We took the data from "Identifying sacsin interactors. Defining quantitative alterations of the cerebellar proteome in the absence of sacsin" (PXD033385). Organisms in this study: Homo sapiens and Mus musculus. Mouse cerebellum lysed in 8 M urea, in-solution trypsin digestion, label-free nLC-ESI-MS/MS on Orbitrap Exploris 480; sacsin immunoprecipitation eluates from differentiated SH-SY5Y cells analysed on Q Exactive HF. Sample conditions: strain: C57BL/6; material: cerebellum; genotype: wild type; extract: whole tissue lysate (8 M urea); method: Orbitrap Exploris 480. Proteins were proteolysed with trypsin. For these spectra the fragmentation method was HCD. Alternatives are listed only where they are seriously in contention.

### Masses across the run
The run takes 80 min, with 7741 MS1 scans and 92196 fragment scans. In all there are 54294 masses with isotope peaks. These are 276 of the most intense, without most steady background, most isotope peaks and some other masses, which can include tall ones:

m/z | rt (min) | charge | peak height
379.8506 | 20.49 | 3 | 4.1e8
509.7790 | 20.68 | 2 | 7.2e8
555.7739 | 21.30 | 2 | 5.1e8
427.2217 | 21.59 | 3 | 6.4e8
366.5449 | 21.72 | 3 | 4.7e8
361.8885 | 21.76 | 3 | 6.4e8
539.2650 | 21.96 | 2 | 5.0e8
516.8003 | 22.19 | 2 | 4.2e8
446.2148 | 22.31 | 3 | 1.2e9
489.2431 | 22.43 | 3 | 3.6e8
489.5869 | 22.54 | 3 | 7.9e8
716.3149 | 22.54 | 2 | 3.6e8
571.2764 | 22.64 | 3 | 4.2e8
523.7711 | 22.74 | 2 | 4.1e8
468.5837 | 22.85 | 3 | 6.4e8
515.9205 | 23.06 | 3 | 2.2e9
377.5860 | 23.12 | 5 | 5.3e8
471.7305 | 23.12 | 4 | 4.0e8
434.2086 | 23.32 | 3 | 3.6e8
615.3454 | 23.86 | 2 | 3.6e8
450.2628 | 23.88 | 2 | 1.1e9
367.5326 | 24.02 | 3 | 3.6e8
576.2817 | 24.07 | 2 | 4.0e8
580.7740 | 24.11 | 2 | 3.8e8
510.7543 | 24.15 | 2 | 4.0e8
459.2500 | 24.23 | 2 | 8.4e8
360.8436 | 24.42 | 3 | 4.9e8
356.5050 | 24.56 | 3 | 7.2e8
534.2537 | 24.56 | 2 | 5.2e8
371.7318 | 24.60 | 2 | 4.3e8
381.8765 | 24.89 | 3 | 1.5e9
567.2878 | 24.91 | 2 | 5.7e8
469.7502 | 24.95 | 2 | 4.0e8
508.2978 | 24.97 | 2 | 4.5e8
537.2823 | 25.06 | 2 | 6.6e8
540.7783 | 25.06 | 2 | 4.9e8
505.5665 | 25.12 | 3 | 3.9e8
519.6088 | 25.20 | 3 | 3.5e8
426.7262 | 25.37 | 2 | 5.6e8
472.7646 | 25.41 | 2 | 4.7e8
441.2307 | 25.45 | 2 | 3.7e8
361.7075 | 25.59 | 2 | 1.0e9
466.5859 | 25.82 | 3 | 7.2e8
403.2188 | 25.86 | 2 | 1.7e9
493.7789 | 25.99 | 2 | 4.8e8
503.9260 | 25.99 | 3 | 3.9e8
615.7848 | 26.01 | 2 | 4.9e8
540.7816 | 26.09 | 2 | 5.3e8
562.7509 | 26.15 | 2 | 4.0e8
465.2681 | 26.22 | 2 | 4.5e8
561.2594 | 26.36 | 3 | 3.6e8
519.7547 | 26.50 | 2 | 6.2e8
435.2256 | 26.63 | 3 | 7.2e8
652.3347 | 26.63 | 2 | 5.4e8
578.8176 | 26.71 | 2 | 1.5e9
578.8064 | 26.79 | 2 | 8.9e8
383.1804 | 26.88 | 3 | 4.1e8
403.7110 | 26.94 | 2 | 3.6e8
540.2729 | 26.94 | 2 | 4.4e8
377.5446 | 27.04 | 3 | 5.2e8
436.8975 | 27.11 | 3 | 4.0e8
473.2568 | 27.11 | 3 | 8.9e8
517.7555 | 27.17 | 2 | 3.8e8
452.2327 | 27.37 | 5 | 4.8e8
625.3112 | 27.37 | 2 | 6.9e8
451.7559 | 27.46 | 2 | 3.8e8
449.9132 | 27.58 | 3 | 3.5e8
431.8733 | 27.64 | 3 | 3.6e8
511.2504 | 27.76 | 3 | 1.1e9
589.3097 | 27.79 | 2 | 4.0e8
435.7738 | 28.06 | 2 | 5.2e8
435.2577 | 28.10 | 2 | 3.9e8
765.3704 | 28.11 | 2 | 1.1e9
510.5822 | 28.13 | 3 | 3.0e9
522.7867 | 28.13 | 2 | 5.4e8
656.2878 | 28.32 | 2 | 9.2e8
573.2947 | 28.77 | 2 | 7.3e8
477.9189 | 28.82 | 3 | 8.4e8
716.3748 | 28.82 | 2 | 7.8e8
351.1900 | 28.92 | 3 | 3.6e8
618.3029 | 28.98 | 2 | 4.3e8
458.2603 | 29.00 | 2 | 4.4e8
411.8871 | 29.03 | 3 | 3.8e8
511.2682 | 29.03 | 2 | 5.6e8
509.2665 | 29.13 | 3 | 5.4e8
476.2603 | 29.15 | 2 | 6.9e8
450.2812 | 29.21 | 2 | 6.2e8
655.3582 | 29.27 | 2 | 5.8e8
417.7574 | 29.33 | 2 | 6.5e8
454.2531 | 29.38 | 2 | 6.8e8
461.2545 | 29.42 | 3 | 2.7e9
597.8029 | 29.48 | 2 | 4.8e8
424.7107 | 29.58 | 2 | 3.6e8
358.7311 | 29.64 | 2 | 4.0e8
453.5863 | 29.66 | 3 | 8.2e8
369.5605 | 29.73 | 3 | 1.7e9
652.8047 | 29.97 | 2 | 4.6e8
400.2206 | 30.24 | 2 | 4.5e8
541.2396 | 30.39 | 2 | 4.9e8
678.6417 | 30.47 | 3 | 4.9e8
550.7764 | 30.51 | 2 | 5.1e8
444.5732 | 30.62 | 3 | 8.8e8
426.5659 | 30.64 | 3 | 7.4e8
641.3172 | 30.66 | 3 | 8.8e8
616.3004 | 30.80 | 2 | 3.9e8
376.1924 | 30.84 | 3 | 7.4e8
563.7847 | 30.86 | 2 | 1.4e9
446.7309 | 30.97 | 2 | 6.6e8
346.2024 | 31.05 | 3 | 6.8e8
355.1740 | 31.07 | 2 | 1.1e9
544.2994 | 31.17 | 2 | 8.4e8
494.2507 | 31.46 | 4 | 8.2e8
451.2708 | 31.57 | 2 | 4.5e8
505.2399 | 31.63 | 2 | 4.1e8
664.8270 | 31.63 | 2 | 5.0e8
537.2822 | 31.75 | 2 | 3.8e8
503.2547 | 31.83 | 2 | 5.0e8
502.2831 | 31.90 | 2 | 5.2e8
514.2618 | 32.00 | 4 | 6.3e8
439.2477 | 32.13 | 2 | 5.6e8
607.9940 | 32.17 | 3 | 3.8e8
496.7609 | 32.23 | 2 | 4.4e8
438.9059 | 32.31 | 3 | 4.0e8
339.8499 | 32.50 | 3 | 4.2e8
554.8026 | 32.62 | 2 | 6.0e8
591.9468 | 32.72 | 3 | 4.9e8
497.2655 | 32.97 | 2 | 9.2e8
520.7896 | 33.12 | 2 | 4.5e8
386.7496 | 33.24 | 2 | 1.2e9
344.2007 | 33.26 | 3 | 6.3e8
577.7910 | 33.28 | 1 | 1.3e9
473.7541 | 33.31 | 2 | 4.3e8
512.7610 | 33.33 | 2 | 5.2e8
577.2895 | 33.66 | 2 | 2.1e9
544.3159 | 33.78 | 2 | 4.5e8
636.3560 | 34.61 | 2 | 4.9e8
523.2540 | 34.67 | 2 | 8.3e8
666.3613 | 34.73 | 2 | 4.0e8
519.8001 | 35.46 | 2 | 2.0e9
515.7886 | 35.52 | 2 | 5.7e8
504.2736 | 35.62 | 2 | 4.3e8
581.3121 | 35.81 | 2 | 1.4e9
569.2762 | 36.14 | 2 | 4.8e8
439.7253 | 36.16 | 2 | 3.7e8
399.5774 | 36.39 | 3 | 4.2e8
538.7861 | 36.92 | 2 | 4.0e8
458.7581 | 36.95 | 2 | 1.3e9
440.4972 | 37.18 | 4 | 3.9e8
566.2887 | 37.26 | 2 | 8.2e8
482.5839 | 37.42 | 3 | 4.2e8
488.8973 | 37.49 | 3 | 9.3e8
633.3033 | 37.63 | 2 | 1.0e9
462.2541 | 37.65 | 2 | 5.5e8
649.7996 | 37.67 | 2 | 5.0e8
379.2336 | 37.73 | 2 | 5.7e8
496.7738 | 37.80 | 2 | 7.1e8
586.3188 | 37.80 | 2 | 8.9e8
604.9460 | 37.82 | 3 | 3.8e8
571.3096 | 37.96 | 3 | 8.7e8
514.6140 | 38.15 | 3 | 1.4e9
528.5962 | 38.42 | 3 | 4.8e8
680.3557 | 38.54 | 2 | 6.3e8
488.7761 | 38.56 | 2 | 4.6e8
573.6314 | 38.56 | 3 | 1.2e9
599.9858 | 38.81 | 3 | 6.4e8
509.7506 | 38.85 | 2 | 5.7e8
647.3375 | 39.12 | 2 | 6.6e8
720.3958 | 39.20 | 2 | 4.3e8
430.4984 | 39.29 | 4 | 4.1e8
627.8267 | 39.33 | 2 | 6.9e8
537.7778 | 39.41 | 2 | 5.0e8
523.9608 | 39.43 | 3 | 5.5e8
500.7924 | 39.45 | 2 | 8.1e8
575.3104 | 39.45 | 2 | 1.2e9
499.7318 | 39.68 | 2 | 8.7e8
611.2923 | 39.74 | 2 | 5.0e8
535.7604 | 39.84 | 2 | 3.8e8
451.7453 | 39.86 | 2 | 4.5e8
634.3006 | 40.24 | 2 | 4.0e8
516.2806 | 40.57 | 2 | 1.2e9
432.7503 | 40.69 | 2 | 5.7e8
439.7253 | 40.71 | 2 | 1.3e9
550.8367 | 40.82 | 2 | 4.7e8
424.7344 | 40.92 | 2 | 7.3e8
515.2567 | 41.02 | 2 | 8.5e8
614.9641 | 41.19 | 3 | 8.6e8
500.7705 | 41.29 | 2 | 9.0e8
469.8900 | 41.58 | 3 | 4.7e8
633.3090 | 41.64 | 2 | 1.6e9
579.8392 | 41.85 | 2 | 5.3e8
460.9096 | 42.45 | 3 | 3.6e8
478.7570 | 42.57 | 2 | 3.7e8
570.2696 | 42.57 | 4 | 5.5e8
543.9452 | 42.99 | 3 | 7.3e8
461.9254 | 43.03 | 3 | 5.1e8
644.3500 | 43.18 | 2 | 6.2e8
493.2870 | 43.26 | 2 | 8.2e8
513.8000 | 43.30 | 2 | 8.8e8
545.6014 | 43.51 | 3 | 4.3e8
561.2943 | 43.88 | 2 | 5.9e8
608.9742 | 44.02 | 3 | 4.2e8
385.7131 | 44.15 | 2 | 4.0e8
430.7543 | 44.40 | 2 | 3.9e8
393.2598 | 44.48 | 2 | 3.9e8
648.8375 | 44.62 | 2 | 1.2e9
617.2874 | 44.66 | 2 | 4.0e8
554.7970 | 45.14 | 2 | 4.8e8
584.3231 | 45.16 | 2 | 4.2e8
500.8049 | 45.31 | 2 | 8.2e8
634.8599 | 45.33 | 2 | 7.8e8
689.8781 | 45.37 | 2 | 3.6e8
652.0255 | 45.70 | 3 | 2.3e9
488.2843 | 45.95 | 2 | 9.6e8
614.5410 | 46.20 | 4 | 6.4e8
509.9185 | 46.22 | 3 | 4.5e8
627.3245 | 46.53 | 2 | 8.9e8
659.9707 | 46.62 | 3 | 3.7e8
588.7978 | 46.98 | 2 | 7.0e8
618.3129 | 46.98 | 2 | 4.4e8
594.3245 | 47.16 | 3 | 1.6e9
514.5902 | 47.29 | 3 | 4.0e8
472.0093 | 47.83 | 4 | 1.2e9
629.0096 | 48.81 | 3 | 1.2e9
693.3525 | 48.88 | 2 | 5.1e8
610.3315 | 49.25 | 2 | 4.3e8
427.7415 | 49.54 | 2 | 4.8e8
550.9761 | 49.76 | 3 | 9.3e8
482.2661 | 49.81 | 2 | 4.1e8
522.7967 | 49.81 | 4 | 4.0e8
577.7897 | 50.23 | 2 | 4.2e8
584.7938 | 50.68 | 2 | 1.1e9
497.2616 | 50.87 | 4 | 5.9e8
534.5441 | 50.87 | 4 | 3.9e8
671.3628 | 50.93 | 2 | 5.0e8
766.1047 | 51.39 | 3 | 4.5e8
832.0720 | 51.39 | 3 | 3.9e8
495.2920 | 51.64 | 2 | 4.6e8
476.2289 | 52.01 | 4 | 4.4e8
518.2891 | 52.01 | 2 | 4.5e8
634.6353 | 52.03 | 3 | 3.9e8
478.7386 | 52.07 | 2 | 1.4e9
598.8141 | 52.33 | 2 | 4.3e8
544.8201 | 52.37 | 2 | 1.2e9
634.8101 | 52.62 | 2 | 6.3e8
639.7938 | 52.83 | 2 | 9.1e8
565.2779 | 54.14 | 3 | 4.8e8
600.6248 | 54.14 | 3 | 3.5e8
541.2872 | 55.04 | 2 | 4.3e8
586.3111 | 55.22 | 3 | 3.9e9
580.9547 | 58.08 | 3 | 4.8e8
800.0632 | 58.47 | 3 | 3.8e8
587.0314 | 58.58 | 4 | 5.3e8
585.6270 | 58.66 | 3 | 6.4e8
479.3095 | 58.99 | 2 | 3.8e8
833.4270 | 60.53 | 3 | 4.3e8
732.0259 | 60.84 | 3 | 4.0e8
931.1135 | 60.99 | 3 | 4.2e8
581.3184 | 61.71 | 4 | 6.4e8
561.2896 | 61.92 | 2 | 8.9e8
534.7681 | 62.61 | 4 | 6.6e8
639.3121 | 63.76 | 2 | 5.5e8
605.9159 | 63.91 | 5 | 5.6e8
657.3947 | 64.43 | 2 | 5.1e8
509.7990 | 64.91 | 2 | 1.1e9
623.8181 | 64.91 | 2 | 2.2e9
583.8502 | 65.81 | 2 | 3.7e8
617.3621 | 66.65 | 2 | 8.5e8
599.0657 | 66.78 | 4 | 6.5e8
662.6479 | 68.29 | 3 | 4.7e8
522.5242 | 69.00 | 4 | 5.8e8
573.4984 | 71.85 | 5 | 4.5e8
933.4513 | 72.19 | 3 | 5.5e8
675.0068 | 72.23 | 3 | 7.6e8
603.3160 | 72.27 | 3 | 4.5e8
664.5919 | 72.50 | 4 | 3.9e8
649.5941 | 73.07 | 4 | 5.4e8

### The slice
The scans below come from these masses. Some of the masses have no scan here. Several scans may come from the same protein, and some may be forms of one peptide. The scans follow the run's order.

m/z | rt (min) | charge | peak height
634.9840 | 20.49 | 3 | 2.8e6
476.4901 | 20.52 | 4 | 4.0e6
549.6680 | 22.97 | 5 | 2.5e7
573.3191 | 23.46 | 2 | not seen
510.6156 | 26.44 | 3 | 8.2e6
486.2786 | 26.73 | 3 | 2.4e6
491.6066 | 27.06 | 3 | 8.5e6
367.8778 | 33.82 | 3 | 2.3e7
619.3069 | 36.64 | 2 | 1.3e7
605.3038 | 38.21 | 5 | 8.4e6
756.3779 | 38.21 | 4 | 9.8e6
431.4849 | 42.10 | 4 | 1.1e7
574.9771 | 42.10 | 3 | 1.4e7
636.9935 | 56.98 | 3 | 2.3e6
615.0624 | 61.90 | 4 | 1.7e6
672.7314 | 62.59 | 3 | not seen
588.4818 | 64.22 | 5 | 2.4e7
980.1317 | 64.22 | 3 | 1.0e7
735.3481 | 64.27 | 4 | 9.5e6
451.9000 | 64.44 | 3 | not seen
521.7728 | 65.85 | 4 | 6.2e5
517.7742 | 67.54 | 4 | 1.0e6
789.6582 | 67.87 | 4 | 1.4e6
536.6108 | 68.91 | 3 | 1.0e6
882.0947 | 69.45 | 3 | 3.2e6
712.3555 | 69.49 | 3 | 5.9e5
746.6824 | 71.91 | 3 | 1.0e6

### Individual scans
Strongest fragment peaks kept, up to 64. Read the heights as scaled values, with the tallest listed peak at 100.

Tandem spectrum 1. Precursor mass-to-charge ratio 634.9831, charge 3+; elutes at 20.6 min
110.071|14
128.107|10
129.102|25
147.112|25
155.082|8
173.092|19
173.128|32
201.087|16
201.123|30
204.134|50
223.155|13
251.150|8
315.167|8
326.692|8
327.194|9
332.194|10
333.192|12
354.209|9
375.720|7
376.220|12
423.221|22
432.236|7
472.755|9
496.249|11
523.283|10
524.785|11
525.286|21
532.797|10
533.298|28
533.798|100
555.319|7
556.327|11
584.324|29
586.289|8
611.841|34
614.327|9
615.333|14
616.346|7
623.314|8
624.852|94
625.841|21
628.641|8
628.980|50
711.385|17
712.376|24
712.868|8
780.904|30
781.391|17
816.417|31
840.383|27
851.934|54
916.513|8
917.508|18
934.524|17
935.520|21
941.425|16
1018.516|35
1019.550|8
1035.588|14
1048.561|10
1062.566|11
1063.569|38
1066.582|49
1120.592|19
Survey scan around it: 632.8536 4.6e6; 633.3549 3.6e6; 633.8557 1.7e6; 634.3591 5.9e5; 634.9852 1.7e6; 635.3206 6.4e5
Marked peaks: immonium H at 110.071; a(2) at 173.092; b(2) at 201.087; y(3) at 333.192; b(8)-18^2 at 423.221; b(8)^2 at 432.236; b(9)-18^2 at 472.755; y(4) at 496.249; b(10)-18^2 at 523.283; prec-18^3 at 628.980; y(12)^2 at 712.376; y(13)^2 at 780.904; y(14)^2 at 816.417; y(7) at 840.383; y(15)^2 at 851.934; y(8) at 941.425; b(10) at 1063.569
Ranked matches:
- EAAAHRVQVTSQEYSAR 99%
From: Contactin-1 (Cntn1, P12960)

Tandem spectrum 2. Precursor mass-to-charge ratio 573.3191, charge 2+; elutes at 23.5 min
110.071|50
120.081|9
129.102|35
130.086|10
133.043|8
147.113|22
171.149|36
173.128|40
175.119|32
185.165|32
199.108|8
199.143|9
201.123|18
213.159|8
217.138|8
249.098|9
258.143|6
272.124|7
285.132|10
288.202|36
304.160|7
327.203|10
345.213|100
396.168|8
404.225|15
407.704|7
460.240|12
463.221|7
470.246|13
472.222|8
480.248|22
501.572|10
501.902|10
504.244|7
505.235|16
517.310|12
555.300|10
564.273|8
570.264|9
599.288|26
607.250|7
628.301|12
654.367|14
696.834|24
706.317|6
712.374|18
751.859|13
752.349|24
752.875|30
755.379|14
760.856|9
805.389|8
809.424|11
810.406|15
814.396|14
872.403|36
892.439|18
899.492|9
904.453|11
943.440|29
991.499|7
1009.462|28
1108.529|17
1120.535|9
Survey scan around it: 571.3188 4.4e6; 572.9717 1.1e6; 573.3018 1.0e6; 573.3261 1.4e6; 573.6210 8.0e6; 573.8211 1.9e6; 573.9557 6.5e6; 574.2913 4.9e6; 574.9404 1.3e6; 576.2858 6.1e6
Marked peaks: y(1)-18 at 129.102; y(1)-17 at 130.086; y(1) at 147.113; y(2)-18 at 258.143; y(5) at 607.250; y(6) at 706.317; y(7) at 805.389; y(8) at 904.453
Ranked matches:
- LKVVVDSEEK 45%
- KLVVVGDGACGK 30%

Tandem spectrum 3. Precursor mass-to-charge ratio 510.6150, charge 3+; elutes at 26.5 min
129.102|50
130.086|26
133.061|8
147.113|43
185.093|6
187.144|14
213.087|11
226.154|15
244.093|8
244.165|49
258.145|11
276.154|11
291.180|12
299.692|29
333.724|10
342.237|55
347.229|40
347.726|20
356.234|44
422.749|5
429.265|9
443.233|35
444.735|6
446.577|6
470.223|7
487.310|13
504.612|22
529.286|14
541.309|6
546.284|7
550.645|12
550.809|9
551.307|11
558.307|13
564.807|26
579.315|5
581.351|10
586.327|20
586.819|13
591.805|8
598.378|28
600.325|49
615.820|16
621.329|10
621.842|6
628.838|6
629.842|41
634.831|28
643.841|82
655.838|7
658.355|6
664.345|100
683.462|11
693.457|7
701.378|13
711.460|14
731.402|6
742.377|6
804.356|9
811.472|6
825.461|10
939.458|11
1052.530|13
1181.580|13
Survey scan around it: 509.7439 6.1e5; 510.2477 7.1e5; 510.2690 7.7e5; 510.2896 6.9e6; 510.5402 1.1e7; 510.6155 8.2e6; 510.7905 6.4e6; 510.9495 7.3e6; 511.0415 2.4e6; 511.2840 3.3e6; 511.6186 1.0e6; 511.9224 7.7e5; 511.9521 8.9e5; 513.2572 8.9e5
Marked peaks: y(1)-18 at 129.102; y(1)-17 at 130.086; y(1) at 147.113; y(2)-18 at 226.154; y(2) at 244.165; prec-18^3 at 504.612; b(8)^2 at 529.286; b(9)^2 at 564.807; b(4)-17 at 579.315; b(10)^2 at 600.325; b(11)-18^2 at 634.831; b(11)^2 at 643.841; y(7) at 658.355; b(5)-17 at 742.377
Ranked matches:
- RRPWYIQGAASPK 99%
From: Voltage-dependent calcium channel subunit alpha-2/delta-1 (Cacna2d1, O08532)

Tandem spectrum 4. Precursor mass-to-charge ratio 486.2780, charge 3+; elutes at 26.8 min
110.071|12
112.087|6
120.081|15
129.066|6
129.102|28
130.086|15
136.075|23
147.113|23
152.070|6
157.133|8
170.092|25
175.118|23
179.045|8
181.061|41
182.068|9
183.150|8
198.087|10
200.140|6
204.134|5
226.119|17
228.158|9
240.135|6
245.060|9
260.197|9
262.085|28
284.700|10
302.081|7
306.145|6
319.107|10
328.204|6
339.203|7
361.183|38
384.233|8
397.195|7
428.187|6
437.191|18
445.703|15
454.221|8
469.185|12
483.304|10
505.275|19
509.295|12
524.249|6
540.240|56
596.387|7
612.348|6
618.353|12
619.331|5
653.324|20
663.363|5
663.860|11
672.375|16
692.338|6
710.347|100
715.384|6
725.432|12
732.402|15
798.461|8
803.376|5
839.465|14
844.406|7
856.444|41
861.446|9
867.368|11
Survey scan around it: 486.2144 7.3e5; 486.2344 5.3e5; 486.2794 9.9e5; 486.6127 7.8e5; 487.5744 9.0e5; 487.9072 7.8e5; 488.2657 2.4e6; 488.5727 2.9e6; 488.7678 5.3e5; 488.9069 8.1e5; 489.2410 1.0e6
Marked peaks: immonium R-17 at 112.087; y(1)-18 at 129.102; y(1)-17 at 130.086; y(1) at 147.113; a(2) at 200.140; b(3) at 384.233; b(4) at 483.304; y(4) at 505.275; b(5) at 596.387; b(10)^2 at 612.348; y(5) at 618.353; y(11)-18^2 at 663.363; y(11)-17^2 at 663.860; y(11)^2 at 672.375; y(6)-17 at 715.384; b(6) at 725.432; y(6) at 732.402; b(7) at 839.465; y(7)-17 at 844.406; y(7) at 861.446
Ranked matches:
- LNRVLENLDRSK 99%
From: BRI3-binding protein (Bri3bp, Q8BXV2)

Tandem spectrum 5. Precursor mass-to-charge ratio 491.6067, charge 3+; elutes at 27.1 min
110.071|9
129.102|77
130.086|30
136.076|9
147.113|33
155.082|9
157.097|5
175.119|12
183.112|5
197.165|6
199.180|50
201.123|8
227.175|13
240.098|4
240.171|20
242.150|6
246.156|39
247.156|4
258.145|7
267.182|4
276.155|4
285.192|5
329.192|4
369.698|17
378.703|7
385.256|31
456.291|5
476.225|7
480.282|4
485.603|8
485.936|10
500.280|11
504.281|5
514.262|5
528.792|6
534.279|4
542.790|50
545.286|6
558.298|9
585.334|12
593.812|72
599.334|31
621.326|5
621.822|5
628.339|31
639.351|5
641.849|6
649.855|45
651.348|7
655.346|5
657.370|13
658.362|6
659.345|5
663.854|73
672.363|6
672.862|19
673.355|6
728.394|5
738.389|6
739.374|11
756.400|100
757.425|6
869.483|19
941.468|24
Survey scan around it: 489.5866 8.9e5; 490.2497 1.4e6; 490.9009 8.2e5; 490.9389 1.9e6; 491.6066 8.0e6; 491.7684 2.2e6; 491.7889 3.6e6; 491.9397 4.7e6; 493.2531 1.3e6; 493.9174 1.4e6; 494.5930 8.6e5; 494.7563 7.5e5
Marked peaks: y(1)-18 at 129.102; y(1)-17 at 130.086; y(1) at 147.113; y(2)-18 at 258.145; y(2) at 276.155; y(8)^2 at 480.282; prec-18^3 at 485.603; prec-17^3 at 485.936; b(4) at 514.262; b(9)-17^2 at 534.279; b(9)^2 at 542.790; y(10)-18^2 at 585.334; b(10)^2 at 599.334; y(11)-18^2 at 649.855; b(11)-17^2 at 655.346; b(11)^2 at 663.854; b(6) at 728.394
Ranked matches:
- REVETLRAELEK 90%
From: Huntingtin-interacting protein 1-related protein (Hip1r, Q9JKY5)
Another precursor seems to contribute: IIQQDPLR/2 at m/z 491.79, with y(1) at 175.119; b(2) at 227.175; y(3) at 385.256; y(4) at 500.280; y(5) at 628.339; y(6) at 756.400; y(7) at 869.483

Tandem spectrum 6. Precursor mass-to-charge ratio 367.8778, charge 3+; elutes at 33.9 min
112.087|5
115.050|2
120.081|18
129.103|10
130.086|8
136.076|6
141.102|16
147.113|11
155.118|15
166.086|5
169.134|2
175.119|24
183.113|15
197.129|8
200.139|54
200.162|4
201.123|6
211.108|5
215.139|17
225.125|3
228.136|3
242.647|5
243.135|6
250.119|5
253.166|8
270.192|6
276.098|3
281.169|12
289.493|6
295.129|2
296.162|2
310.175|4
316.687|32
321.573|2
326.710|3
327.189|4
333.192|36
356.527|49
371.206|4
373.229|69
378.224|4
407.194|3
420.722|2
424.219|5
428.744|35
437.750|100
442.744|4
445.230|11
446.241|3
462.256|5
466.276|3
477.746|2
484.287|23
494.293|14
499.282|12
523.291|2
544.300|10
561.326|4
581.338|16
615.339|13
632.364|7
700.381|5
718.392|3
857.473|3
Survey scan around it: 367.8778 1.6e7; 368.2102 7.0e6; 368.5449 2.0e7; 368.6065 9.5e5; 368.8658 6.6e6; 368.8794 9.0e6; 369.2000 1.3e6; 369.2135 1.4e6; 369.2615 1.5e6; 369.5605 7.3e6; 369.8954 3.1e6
Marked peaks: immonium R-17 at 112.087; y(1) at 175.119; a(2) at 200.139; b(2)-17 at 211.108; internal IE-28 at 215.139; internal IE-18 at 225.125; b(2) at 228.136; internal IE at 243.135; y(4)^2 at 281.169; y(5)^2 at 316.687; y(6)^2 at 373.229; y(7)-18^2 at 428.744; y(7)^2 at 437.750; y(3)-17 at 445.230; y(3) at 462.256; y(8)^2 at 494.293; b(5)-18 at 523.291; y(4)-17 at 544.300; y(4) at 561.326; y(5)-17 at 615.339; y(5) at 632.364; y(7)-17 at 857.473
Ranked matches:
- NIELAVMRR 99%
From: Proteasome subunit alpha type-7 (Psma7, Q9Z2U0)

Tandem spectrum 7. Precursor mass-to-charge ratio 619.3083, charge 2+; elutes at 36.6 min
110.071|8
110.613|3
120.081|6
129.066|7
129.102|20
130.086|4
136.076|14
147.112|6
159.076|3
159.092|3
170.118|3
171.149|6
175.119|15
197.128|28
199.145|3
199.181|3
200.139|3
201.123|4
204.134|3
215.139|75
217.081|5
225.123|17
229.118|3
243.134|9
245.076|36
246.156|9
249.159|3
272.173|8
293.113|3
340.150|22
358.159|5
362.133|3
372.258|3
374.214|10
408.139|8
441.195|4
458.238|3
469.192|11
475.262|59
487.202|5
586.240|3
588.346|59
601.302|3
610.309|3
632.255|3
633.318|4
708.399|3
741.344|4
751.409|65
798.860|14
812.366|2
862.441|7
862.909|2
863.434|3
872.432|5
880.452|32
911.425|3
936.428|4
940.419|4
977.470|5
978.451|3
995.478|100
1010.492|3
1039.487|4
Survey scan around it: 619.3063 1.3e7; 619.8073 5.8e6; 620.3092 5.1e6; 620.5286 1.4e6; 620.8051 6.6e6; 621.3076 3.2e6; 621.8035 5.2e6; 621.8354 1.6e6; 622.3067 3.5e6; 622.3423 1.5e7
Marked peaks: immonium Y at 136.076; y(1) at 175.119; internal ID-28 at 201.123; a(2) at 215.139; internal DE-28 at 217.081; b(2)-18 at 225.123; internal ID at 229.118; b(2) at 243.134; internal DE at 245.076; y(2) at 246.156; internal EY at 293.113; b(3)-18 at 340.150; b(3) at 358.159; y(3) at 374.214; internal DEY at 408.139; y(4)-17 at 458.238; b(4)-18 at 469.192; y(4) at 475.262; b(4) at 487.202; y(5) at 588.346; b(5)-18 at 632.255; y(6) at 751.409; y(7)-18 at 862.441; y(7) at 880.452; y(8)-18 at 977.470; y(8)-17 at 978.451; y(8) at 995.478
Ranked matches:
- EIDEYITQAR 99%
From: Receptor expression-enhancing protein 2 (Reep2, Q8VCD6)

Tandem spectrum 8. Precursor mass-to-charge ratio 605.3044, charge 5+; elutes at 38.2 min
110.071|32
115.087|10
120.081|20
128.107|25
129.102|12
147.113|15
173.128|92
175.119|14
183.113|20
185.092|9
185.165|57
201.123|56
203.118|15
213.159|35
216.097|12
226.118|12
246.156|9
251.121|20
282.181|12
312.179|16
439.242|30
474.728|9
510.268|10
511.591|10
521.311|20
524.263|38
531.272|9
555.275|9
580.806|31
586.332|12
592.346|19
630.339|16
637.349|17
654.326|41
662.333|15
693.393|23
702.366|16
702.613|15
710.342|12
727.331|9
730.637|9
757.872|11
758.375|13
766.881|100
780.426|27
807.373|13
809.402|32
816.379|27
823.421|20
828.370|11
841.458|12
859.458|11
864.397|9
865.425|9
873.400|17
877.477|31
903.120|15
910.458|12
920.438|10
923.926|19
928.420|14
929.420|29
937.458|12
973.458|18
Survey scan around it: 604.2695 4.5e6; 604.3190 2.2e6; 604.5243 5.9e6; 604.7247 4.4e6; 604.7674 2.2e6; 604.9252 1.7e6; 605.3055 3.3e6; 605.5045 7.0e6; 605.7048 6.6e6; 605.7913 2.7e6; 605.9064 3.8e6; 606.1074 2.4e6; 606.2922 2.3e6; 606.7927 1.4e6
Marked peaks: immonium H at 110.071; immonium F at 120.081; y(1)-18 at 129.102; y(1) at 147.113; a(2) at 173.128; b(2)-18 at 183.113; b(2) at 201.123; b(3)-18 at 282.181; y(8)^2 at 439.242; y(4) at 521.311; y(5) at 592.346; y(6) at 693.393; b(7)-17 at 710.342; y(7) at 780.426; y(8) at 877.477
Ranked matches:
- VTVTNPDTGRYVHKDETMTPSTAFQVK 90%
From: Contactin-1 (Cntn1, P12960)

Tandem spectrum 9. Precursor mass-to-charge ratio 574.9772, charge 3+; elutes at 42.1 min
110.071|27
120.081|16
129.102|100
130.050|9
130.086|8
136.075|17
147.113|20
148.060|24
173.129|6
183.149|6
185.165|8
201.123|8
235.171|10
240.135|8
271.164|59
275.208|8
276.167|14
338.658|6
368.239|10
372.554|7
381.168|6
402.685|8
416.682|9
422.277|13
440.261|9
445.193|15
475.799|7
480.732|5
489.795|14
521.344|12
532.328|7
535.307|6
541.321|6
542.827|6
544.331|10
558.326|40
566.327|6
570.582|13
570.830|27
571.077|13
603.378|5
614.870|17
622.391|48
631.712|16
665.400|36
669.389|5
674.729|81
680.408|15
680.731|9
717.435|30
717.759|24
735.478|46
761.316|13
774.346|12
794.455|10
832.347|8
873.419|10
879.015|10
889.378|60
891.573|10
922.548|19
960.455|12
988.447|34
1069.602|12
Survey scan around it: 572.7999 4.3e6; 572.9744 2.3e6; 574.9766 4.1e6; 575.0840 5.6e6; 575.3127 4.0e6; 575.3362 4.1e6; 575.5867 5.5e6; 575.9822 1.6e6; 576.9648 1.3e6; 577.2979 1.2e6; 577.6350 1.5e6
Marked peaks: immonium F at 120.081; y(1)-18 at 129.102; y(1)-17 at 130.086; immonium Y at 136.075; y(1) at 147.113; y(2) at 275.208; y(6)^2 at 368.239; b(7)^2 at 381.168; b(8)^2 at 416.682; y(3) at 422.277; b(9)^2 at 445.193; y(4) at 521.344; y(5) at 622.391; y(6) at 735.478; b(7) at 761.316; b(9) at 889.378; y(8) at 891.573; a(10) at 960.455; b(10) at 988.447
Ranked matches:
- DPDRGYGAGVITVFKK 99%
From: ADP-ribosylhydrolase ARH3 (Adprs, Q8CG72)

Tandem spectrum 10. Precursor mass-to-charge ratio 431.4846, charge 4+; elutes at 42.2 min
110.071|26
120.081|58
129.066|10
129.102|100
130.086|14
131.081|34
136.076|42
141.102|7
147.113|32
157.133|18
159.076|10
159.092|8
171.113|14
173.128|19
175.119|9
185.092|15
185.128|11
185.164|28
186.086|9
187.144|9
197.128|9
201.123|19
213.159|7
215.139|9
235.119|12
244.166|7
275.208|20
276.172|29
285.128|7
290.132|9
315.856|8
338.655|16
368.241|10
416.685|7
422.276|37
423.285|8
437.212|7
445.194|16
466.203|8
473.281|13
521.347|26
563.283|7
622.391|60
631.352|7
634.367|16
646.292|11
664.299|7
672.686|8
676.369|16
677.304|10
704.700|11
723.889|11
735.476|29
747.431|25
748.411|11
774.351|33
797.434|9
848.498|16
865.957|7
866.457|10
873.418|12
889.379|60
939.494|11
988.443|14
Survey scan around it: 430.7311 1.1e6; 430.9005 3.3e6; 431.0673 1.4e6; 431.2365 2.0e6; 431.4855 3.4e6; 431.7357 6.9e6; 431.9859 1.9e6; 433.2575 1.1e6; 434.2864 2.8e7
The same neutral mass as scan 9, in a different charge state and at about the same time. Recurring here: scan 9's b(10), y(1), y(2), y(3), y(4), y(5), y(6) and y(6)^2.
Marked peaks: immonium F at 120.081; y(1)-18 at 129.102; y(1)-17 at 130.086; immonium Y at 136.076; y(1) at 147.113; a(2) at 185.092; internal GAG at 186.086; y(2) at 275.208; y(6)^2 at 368.241; b(8)^2 at 416.685; y(3) at 422.276; b(9)^2 at 445.194; b(4)-18 at 466.203; y(4) at 521.347; y(5) at 622.391; internal PDRGYG at 646.292; y(6) at 735.476; b(9) at 889.379; b(10) at 988.443
Ranked matches:
- DPDRGYGAGVITVFKK 99%
From: ADP-ribosylhydrolase ARH3 (Adprs, Q8CG72)

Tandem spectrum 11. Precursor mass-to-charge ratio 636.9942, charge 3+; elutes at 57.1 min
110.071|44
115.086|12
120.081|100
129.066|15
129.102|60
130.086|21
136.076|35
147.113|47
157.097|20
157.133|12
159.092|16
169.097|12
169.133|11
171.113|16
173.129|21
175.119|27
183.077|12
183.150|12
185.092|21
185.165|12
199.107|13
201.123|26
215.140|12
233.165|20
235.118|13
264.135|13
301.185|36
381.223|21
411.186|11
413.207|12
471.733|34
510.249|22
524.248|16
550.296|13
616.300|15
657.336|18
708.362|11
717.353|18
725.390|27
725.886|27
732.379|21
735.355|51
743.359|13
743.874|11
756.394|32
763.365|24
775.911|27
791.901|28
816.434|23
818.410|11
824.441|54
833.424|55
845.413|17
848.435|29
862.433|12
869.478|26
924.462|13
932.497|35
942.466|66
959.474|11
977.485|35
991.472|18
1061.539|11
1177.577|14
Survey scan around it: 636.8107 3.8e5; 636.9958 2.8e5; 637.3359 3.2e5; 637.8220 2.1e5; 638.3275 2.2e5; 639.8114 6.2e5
Marked peaks: immonium H at 110.071; immonium F at 120.081; y(1)-18 at 129.102; y(1)-17 at 130.086; y(1) at 147.113; b(2) at 235.118; b(4) at 510.249; b(7)-18 at 717.353; y(6) at 732.379; b(7) at 735.355; y(7) at 833.424; b(8) at 848.435; y(8) at 932.497; b(9)-18 at 959.474; b(9) at 977.485; y(9) at 1061.539; b(11) at 1177.577
Ranked matches:
- HPQFPAGLEVTDEVLEK 99%
From: Huntingtin-interacting protein 1-related protein (Hip1r, Q9JKY5)

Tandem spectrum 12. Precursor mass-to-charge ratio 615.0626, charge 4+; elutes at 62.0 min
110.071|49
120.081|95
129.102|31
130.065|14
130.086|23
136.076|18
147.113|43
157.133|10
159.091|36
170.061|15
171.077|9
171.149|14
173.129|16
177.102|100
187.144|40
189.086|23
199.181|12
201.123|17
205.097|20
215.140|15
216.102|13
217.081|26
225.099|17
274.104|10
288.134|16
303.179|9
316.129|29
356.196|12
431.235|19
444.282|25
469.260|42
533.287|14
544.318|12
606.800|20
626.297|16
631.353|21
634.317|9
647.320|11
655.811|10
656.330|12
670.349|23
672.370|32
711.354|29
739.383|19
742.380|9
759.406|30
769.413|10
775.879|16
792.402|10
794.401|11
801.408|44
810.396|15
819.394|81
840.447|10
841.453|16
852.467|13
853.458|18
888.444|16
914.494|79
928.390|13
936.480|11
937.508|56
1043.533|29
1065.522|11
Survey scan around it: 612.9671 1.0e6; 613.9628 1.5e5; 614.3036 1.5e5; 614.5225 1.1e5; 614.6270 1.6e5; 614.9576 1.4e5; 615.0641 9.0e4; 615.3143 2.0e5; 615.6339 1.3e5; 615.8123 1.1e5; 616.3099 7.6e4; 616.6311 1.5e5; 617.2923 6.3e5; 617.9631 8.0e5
Marked peaks: a(2) at 189.086; b(2) at 217.081; y(3) at 303.179; y(4) at 431.235; y(5) at 544.318; y(6) at 631.353; b(11)-18^2 at 655.811; y(7)-17 at 742.380; y(7) at 759.406; b(7) at 841.453; y(8) at 888.444
Ranked matches:
- SELNRLQQEETQLEQSIQAGR 90%
From: Epidermal growth factor receptor substrate 15-like 1 (Eps15l1, Q60902)

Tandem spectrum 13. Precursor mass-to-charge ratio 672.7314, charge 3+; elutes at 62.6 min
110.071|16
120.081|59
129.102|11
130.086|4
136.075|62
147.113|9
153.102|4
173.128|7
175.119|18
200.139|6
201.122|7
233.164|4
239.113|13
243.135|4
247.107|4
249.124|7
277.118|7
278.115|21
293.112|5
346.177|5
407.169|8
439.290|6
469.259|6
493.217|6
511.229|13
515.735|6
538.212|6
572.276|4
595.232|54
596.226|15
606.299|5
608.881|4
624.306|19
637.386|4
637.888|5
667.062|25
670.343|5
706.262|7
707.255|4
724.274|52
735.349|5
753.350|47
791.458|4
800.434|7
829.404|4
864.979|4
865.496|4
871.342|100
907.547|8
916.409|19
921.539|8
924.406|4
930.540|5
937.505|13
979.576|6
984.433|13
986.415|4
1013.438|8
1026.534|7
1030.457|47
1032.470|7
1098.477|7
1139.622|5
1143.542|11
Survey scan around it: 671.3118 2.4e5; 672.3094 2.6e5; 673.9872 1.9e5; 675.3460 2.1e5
Marked peaks: immonium F at 120.081; y(1) at 175.119; b(7)^2 at 439.290; b(10)^2 at 608.881; b(11)^2 at 637.386; b(11)^2 13C at 637.888; prec-17^3 at 667.062; b(14)^2 at 791.458; y(7) at 800.434; y(15)-17^2 at 865.496; b(16)^2 at 921.539; y(16)^2 at 930.540; y(9) at 1026.534; y(10) at 1139.622
Ranked matches:
- RLIQIPRLPEGPPNFLR 90%
From: Huntingtin-interacting protein 1-related protein (Hip1r, Q9JKY5)

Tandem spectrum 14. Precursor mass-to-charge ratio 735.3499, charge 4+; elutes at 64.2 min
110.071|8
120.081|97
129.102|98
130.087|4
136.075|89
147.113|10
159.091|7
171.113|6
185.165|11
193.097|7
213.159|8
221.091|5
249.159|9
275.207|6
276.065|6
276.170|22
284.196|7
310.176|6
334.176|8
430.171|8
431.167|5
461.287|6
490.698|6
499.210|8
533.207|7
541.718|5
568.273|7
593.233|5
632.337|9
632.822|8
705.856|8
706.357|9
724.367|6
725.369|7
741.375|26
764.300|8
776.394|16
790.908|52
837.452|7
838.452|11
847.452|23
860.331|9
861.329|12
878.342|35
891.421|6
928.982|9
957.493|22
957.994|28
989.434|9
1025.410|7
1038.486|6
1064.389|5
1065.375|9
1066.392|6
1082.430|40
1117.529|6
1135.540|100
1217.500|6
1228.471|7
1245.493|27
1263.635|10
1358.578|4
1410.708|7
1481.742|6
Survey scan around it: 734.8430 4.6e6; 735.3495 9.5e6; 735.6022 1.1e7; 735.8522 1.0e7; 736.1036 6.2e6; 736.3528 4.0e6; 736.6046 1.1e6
Marked peaks: immonium H at 110.071; immonium F at 120.081; y(1)-18 at 129.102; y(1)-17 at 130.087; immonium Y at 136.075; y(1) at 147.113; immonium W at 159.091; internal VA at 171.113; internal IV-28 at 185.165; internal YG-28 at 193.097; internal IV at 213.159; internal YG at 221.091; y(2) at 275.207; internal FK at 276.170; internal IVA at 284.196; internal GYI at 334.176; b(3) at 430.171; y(3) at 461.287; b(9)-17^2 at 533.207; b(9)^2 at 541.718; y(9)^2 at 568.273; b(4) at 593.233; y(11)^2 at 705.856; y(11)^2 13C at 706.357; y(12)^2 at 741.375; b(6) at 764.300; y(6) at 776.394; y(13)^2 at 790.908; y(14)-18^2 at 838.452; y(14)^2 at 847.452; b(7)-18 at 860.331; b(7) at 878.342; y(7) at 891.421; y(15)^2 at 928.982; y(16)^2 at 957.493; y(16)^2 13C at 957.994; b(8) at 1025.410; y(8) at 1038.486; b(9) at 1082.430; y(9)-18 at 1117.529; y(9) at 1135.540; a(10) at 1217.500; b(10)-17 at 1228.471; b(10) at 1245.493; y(10) at 1263.635; b(11) at 1358.578; y(11) at 1410.708; y(12) at 1481.742
Ranked matches:
- EYHYGNNFGYIVAFKPFDGEEWKK 99%
From: Contactin-1 (Cntn1, P12960)

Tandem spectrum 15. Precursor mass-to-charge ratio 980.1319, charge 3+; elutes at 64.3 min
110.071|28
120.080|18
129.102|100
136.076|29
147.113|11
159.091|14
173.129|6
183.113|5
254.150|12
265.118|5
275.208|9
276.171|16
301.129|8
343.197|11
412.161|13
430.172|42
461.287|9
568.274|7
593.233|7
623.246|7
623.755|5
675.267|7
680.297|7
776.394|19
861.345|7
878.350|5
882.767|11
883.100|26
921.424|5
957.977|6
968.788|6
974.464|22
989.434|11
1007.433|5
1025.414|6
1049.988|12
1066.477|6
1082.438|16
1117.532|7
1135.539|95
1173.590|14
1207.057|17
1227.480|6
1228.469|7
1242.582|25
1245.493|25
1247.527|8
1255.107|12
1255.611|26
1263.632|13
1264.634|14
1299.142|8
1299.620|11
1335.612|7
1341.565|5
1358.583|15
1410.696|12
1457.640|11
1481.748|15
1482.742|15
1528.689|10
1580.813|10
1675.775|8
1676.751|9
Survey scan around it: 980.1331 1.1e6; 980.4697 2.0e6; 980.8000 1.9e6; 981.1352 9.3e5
Same neutral mass as scan 14, at another charge and at about the same time. Shared peaks include scan 14's y(2), y(3), y(6), y(9), y(9)^2, y(10), y(11) and y(12).
Marked peaks: immonium H at 110.071; immonium F at 120.080; y(1)-18 at 129.102; immonium Y at 136.076; y(1) at 147.113; immonium W at 159.091; a(2) at 265.118; y(2) at 275.208; internal FK at 276.171; internal YH at 301.129; b(3)-18 at 412.161; b(3) at 430.172; y(3) at 461.287; y(9)^2 at 568.274; b(4) at 593.233; b(10)^2 at 623.246; internal PFDGEE at 675.267; y(6) at 776.394; b(7) at 878.350; y(22)^3 at 882.767; y(22)^3 13C at 883.100; prec-17^3 at 974.464; b(8) at 1025.414; b(9) at 1082.438; y(9)-18 at 1117.532; y(9) at 1135.539; y(20)^2 at 1173.590; b(10)-18 at 1227.480; b(10)-17 at 1228.469; b(10) at 1245.493; y(21)^2 at 1255.107; y(21)^2 13C at 1255.611; y(10) at 1263.632; y(10) 13C at 1264.634; b(11)-17 at 1341.565; b(11) at 1358.583; y(11) at 1410.696; b(12) at 1457.640; y(12) at 1481.748; y(12) 13C at 1482.742; b(13) at 1528.689; y(13) at 1580.813; b(14) at 1675.775
Ranked matches:
- EYHYGNNFGYIVAFKPFDGEEWKK 99%
From: Contactin-1 (Cntn1, P12960)

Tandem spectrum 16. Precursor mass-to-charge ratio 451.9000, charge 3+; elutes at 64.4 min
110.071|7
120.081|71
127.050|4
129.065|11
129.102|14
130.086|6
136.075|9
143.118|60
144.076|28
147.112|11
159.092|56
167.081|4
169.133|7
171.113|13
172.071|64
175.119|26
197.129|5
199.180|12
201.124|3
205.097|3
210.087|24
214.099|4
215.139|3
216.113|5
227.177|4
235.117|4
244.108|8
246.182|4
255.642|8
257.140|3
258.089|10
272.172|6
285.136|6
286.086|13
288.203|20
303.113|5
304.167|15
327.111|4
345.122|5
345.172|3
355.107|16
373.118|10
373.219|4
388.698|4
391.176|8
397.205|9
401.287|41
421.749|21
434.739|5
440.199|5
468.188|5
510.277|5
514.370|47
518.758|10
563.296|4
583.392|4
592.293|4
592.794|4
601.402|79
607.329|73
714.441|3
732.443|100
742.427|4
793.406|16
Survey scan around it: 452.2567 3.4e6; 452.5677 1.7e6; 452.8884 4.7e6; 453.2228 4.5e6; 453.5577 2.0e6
Marked peaks: immonium H at 110.071; immonium F at 120.081; a(2) at 143.118; immonium W at 159.092; b(2) at 171.113; y(1) at 175.119; y(4)^2 at 255.642; y(2) at 272.172; y(5)^2 at 304.167; y(3) at 373.219; y(6)-17^2 at 388.698; internal FGW at 391.176; y(6)^2 at 397.205; y(4) at 510.277; y(8)^2 at 518.758; y(9)^2 at 592.293; y(9)^2 13C at 592.794; y(5) at 607.329; y(6) at 793.406
Ranked matches:
- GLFGWWPHTPR 99%
From: Rho guanine nucleotide exchange factor 33 (Arhgef33, A0A286YCR0)

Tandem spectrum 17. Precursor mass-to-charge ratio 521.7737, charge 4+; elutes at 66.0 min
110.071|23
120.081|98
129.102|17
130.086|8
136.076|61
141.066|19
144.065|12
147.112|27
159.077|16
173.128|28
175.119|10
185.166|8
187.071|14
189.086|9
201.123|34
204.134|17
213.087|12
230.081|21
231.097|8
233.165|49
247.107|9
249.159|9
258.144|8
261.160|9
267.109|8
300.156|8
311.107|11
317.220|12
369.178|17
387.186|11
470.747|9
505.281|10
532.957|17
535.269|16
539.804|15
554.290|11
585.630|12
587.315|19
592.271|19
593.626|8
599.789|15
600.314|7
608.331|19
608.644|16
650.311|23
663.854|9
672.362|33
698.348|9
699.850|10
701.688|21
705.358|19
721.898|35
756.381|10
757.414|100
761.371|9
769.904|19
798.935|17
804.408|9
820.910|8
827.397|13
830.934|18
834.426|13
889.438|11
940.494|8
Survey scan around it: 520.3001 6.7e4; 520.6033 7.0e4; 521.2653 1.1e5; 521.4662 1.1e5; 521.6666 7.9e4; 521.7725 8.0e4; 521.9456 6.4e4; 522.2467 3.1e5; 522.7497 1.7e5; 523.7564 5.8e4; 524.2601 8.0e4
Marked peaks: immonium H at 110.071; immonium F at 120.081; immonium Y at 136.076; y(1) at 175.119; internal ET-18 at 213.087; internal ET at 231.097; a(2) at 233.165; b(2) at 261.160; internal YM(ox) at 311.107; y(12)^3 at 505.281; y(8)^2 at 539.804; y(13)^3 at 554.290; y(9)^2 at 608.331; y(14)^3 at 608.644; y(10)-17^2 at 663.854; y(10)^2 at 672.362; y(11)^2 at 721.898; y(12)^2 at 757.414; y(13)-64^2 at 798.935; b(13)-18^2 at 804.408; y(13)^2 at 830.934
Ranked matches:
- FIYM(ox)AVQHYIETLQRR 99%
From: Tyrosine-protein phosphatase non-receptor type 11 (Ptpn11, P35235)

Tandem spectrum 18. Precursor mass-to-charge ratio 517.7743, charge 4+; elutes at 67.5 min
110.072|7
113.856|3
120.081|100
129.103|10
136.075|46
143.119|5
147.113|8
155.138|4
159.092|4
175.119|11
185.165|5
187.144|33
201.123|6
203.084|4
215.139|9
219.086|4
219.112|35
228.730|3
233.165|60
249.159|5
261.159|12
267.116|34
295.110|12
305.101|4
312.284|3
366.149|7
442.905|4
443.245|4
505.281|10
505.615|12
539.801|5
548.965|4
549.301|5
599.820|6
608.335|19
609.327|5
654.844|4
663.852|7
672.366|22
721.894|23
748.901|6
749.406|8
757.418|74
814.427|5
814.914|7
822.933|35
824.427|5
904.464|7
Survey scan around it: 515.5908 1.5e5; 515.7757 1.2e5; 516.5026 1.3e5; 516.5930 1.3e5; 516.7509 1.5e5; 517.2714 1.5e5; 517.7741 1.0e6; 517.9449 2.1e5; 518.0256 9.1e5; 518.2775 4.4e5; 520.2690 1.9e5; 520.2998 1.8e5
Relative to scan 17, the neutral mass is about 16.00 Da lighter. Shared peaks include that scan's b(2), y(1), y(8)^2, y(9)^2, y(10)^2, y(11)^2, y(12)^2 and y(12)^3. Shifted by that mass, divided by the ion's charge: that scan's y(13)^2 to 822.933, y(13)^3 to 548.965.
Marked peaks: immonium H at 110.072; immonium F at 120.081; immonium Y at 136.075; y(1) at 175.119; internal TL-28 at 187.144; internal MA at 203.084; internal TL at 215.139; a(2) at 233.165; b(2) at 261.159; internal YM-28 at 267.116; internal YM at 295.110; internal YMA at 366.149; y(12)^3 at 505.281; y(12)^3 13C at 505.615; y(8)^2 at 539.801; y(13)^3 at 548.965; y(13)^3 13C at 549.301; y(9)-17^2 at 599.820; y(9)^2 at 608.335; y(10)-17^2 at 663.852; y(10)^2 at 672.366; y(11)^2 at 721.894; y(12)-17^2 at 748.901; y(12)-17^2 13C at 749.406; y(12)^2 at 757.418; y(13)-17^2 at 814.427; y(13)^2 at 822.933; y(14)^2 at 904.464
Ranked matches:
- FIYMAVQHYIETLQRR 99%
From: Tyrosine-protein phosphatase non-receptor type 11 (Ptpn11, P35235)

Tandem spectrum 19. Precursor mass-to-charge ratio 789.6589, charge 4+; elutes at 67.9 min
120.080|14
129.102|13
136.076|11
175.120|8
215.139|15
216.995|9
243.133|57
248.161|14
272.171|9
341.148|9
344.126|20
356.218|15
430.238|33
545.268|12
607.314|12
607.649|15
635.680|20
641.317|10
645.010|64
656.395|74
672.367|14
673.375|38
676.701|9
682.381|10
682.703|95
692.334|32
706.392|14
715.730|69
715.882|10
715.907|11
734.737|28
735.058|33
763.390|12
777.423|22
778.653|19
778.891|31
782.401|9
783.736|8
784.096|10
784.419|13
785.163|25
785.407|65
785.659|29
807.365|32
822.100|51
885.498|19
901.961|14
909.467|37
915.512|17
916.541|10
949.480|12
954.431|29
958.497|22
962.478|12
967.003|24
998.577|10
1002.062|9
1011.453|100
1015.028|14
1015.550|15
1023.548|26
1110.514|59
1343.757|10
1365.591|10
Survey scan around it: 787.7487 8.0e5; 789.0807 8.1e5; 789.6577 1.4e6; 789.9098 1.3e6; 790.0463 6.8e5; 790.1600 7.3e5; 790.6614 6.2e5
Marked peaks: immonium F at 120.080; immonium Y at 136.076; y(1) at 175.120; y(2) at 272.171; y(4) at 430.238; y(5) at 545.268; b(16)^3 at 607.314; b(16)^3 13C at 607.649; b(17)^3 at 645.010; b(18)^3 at 682.703; y(6) at 692.334; b(19)^3 at 715.730; b(20)^3 at 734.737; prec-18^4 at 785.163; prec-17^4 at 785.407; prec-17^4 13C at 785.659; y(7) at 807.365; b(22)^3 at 822.100; b(16)-17^2 at 901.961; b(24)^3 at 909.467; y(8) at 954.431; b(17)-17^2 at 958.497; b(17)^2 at 967.003; y(9) at 1011.453; b(18)-17^2 at 1015.028; b(18)^2 at 1023.548; y(10) at 1110.514
Ranked matches:
- QRYTQSNGRRPFGISALIVGFDFDGTPR 90%
From: Proteasome subunit alpha type-7 (Psma7, Q9Z2U0)

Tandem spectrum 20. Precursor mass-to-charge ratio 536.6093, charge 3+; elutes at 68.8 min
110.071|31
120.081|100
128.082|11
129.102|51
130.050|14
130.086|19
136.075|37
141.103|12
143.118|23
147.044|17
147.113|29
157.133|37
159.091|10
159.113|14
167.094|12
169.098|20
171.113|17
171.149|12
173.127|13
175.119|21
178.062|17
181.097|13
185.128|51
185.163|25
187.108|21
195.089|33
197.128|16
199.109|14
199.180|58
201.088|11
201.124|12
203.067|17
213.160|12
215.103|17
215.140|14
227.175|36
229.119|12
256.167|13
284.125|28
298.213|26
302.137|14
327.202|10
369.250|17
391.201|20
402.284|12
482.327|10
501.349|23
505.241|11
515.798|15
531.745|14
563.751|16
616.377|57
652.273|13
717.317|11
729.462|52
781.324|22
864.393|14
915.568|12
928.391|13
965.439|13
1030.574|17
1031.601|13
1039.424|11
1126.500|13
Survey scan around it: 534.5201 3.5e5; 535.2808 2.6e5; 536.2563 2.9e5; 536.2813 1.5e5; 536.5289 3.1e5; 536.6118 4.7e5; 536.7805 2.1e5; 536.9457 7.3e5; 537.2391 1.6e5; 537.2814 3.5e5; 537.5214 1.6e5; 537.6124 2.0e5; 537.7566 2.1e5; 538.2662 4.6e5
Marked peaks: immonium F at 120.081; y(1)-18 at 129.102; y(1)-17 at 130.086; y(1) at 147.113; a(2) at 199.180; b(2) at 227.175; internal ALA at 256.167; b(3) at 298.213; y(3)-64 at 327.202; internal LALA at 369.250; y(3) at 391.201; b(5) at 482.327; y(4) at 505.241; y(9)^2 at 563.751; y(5) at 652.273; y(6) at 781.324; y(7)-64 at 864.393; y(7) at 928.391; y(8)-64 at 965.439; y(9) at 1126.500
Ranked matches:
- ILALAPTFEM(ox)NPM(ox)K 99%
From: Contactin-1 (Cntn1, P12960)

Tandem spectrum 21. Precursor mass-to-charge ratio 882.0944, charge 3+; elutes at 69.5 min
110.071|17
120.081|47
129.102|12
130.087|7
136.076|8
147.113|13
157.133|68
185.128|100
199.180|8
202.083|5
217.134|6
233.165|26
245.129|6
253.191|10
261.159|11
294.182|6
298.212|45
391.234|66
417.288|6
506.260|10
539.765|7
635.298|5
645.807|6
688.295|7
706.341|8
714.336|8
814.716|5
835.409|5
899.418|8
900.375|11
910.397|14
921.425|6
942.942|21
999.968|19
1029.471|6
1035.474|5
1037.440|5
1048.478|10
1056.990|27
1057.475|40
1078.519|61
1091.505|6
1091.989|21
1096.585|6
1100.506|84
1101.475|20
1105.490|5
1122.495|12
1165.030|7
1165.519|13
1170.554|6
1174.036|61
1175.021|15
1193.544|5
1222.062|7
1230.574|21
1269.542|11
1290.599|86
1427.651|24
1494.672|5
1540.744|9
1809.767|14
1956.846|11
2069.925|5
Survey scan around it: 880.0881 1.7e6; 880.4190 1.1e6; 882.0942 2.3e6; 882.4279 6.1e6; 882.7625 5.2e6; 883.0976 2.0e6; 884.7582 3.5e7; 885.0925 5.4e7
Marked peaks: immonium H at 110.071; immonium F at 120.081; y(1)-18 at 129.102; y(1)-17 at 130.087; y(1) at 147.113; a(2) at 157.133; b(2) at 185.128; internal SN at 202.083; internal PF-28 at 217.134; internal LF-28 at 233.165; internal PF at 245.129; internal LF at 261.159; y(2) at 294.182; b(3) at 298.212; y(3) at 391.234; y(4) at 506.260; y(9)^2 at 539.765; y(5) at 635.298; y(11)^2 at 645.807; internal PFQAED at 688.295; y(6) at 706.341; y(12)^2 at 714.336; y(15)^2 at 899.418; y(16)^2 at 942.942; y(17)^2 at 999.968; y(18)-17^2 at 1048.478; y(18)^2 at 1056.990; y(9) at 1078.519; y(19)-18^2 at 1091.505; y(19)-17^2 at 1091.989; y(19)^2 at 1100.506; y(20)-18^2 at 1165.030; y(20)-17^2 at 1165.519; y(20)^2 at 1174.036; y(10) at 1193.544; y(21)-17^2 at 1222.062; y(21)^2 at 1230.574; y(11) at 1290.599; y(12) at 1427.651; y(13) at 1540.744
Ranked matches:
- ALLFSNNSQELHPDPFQAEDPFK 99%
From: Epidermal growth factor receptor substrate 15-like 1 (Eps15l1, Q60902)

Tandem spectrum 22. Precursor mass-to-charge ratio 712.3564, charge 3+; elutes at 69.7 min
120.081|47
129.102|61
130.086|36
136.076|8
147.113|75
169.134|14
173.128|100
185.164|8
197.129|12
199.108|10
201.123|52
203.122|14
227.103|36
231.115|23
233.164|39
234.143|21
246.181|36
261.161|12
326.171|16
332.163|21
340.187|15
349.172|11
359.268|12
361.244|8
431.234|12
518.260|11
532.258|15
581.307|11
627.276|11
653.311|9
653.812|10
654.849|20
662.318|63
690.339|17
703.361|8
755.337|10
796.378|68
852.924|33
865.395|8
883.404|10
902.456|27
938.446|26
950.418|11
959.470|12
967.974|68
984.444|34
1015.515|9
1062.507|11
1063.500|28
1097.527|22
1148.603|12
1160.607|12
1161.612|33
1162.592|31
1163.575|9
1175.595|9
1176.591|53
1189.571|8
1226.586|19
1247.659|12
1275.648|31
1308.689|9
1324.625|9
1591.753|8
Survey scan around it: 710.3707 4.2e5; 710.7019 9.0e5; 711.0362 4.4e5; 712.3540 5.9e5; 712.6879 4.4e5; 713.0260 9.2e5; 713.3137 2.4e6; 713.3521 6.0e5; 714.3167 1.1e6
Marked peaks: y(1)-18 at 129.102; y(1)-17 at 130.086; y(1) at 147.113; a(2) at 173.128; b(2) at 201.123; internal IPD at 326.171; b(3) at 332.163; y(3) at 361.244; b(4) at 431.234; y(11)^2 at 690.339; y(13)^2 at 796.378; y(14)^2 at 852.924; y(15)^2 at 902.456; b(16)^2 at 938.446; y(16)^2 at 967.974; y(13) at 1591.753
Ranked matches:
- TVMVIPDDRMNEIMETLK 90%
From: BRCA2 and CDKN1A-interacting protein (Bccip, Q9CWI3)

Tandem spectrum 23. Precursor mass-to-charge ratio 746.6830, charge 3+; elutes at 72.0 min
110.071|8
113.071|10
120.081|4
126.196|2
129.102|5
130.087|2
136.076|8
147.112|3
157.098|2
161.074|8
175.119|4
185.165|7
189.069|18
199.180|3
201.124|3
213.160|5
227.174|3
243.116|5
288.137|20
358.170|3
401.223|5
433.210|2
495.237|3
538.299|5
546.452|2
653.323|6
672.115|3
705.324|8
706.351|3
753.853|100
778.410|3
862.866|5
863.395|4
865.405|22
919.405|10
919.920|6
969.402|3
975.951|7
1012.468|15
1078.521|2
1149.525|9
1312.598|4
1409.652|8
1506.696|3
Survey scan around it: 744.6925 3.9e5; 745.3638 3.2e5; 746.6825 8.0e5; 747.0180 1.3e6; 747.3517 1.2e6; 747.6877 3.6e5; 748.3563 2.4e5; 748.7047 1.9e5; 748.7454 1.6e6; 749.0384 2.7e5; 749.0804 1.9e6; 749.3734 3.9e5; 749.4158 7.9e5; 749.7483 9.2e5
Marked peaks: immonium H at 110.071; immonium F at 120.081; immonium Y at 136.076; a(2) at 161.074; y(1) at 175.119; internal VL-28 at 185.165; b(2) at 189.069; internal LL-28 at 199.180; internal LS at 201.124; internal VL at 213.160; internal LL at 227.174; b(3) at 288.137; b(4) at 401.223; y(7)^2 at 433.210; internal PPYH at 495.237; y(4) at 538.299; y(5) at 653.323; y(11)^2 at 705.324; y(12)^2 at 753.853; y(14)^2 at 862.866; y(7) at 865.405; y(15)^2 at 919.405; y(16)^2 at 975.951; y(8) at 1012.468; y(9) at 1149.525; y(10) at 1312.598; y(11) at 1409.652; y(12) at 1506.696
Ranked matches:
- GMVLLCDPPYHFPDDLSYR 99%
From: Contactin-1 (Cntn1, P12960)

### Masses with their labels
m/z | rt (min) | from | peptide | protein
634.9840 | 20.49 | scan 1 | EAAAHRVQVTSQEYSAR | Cntn1
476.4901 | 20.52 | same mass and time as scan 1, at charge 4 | EAAAHRVQVTSQEYSAR | Cntn1
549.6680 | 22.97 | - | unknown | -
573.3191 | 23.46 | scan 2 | LKVVVDSEEK (only a guess) | -
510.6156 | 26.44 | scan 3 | RRPWYIQGAASPK | Cacna2d1
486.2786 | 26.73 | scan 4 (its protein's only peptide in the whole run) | LNRVLENLDRSK | Bri3bp (rests on one peptide)
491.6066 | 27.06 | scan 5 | REVETLRAELEK | Hip1r
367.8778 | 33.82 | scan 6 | NIELAVMRR | Psma7
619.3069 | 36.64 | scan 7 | EIDEYITQAR | Reep2
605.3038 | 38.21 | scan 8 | VTVTNPDTGRYVHKDETMTPSTAFQVK | Cntn1
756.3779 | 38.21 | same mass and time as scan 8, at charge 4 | VTVTNPDTGRYVHKDETMTPSTAFQVK | Cntn1
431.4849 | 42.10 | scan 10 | DPDRGYGAGVITVFKK | Adprs
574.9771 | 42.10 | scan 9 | DPDRGYGAGVITVFKK | Adprs
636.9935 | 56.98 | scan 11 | HPQFPAGLEVTDEVLEK | Hip1r
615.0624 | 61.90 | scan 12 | SELNRLQQEETQLEQSIQAGR | Eps15l1
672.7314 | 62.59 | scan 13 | RLIQIPRLPEGPPNFLR | Hip1r
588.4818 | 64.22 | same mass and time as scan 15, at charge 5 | EYHYGNNFGYIVAFKPFDGEEWKK | Cntn1
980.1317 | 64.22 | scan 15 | EYHYGNNFGYIVAFKPFDGEEWKK | Cntn1
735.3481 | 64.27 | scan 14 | EYHYGNNFGYIVAFKPFDGEEWKK | Cntn1
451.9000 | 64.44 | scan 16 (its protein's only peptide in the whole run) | GLFGWWPHTPR | Arhgef33 (rests on one peptide)
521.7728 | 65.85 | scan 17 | FIYM(ox)AVQHYIETLQRR | Ptpn11
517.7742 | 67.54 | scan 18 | FIYMAVQHYIETLQRR | Ptpn11
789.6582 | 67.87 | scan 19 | QRYTQSNGRRPFGISALIVGFDFDGTPR | Psma7
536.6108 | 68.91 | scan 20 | ILALAPTFEM(ox)NPM(ox)K | Cntn1
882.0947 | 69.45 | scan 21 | ALLFSNNSQELHPDPFQAEDPFK | Eps15l1
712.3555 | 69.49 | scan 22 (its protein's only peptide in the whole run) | TVMVIPDDRMNEIMETLK | Bccip (rests on one peptide)
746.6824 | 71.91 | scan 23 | GMVLLCDPPYHFPDDLSYR | Cntn1

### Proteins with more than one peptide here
- Scans 1, 8, 14, 15, 20 and 23: 5 peptides of Contactin-1 (Cntn1, P12960). These scans cover residues 153-171, 408-421, 735-785 and 853-869 of its 1020 residues.
- Scans 5, 11 and 13: 3 peptides of Huntingtin-interacting protein 1-related protein (Hip1r, Q9JKY5). These scans cover residues 147-163, 275-291 and 361-372 of its 1068 residues.
- Scans 6 and 19: 2 peptides of Proteasome subunit alpha type-7 (Psma7, Q9Z2U0). These scans cover residues 116-143 and 205-213 of its 248 residues.
- Scans 12 and 21: 2 peptides of Epidermal growth factor receptor substrate 15-like 1 (Eps15l1, Q60902). These scans cover residues 501-521 and 603-625 of its 907 residues.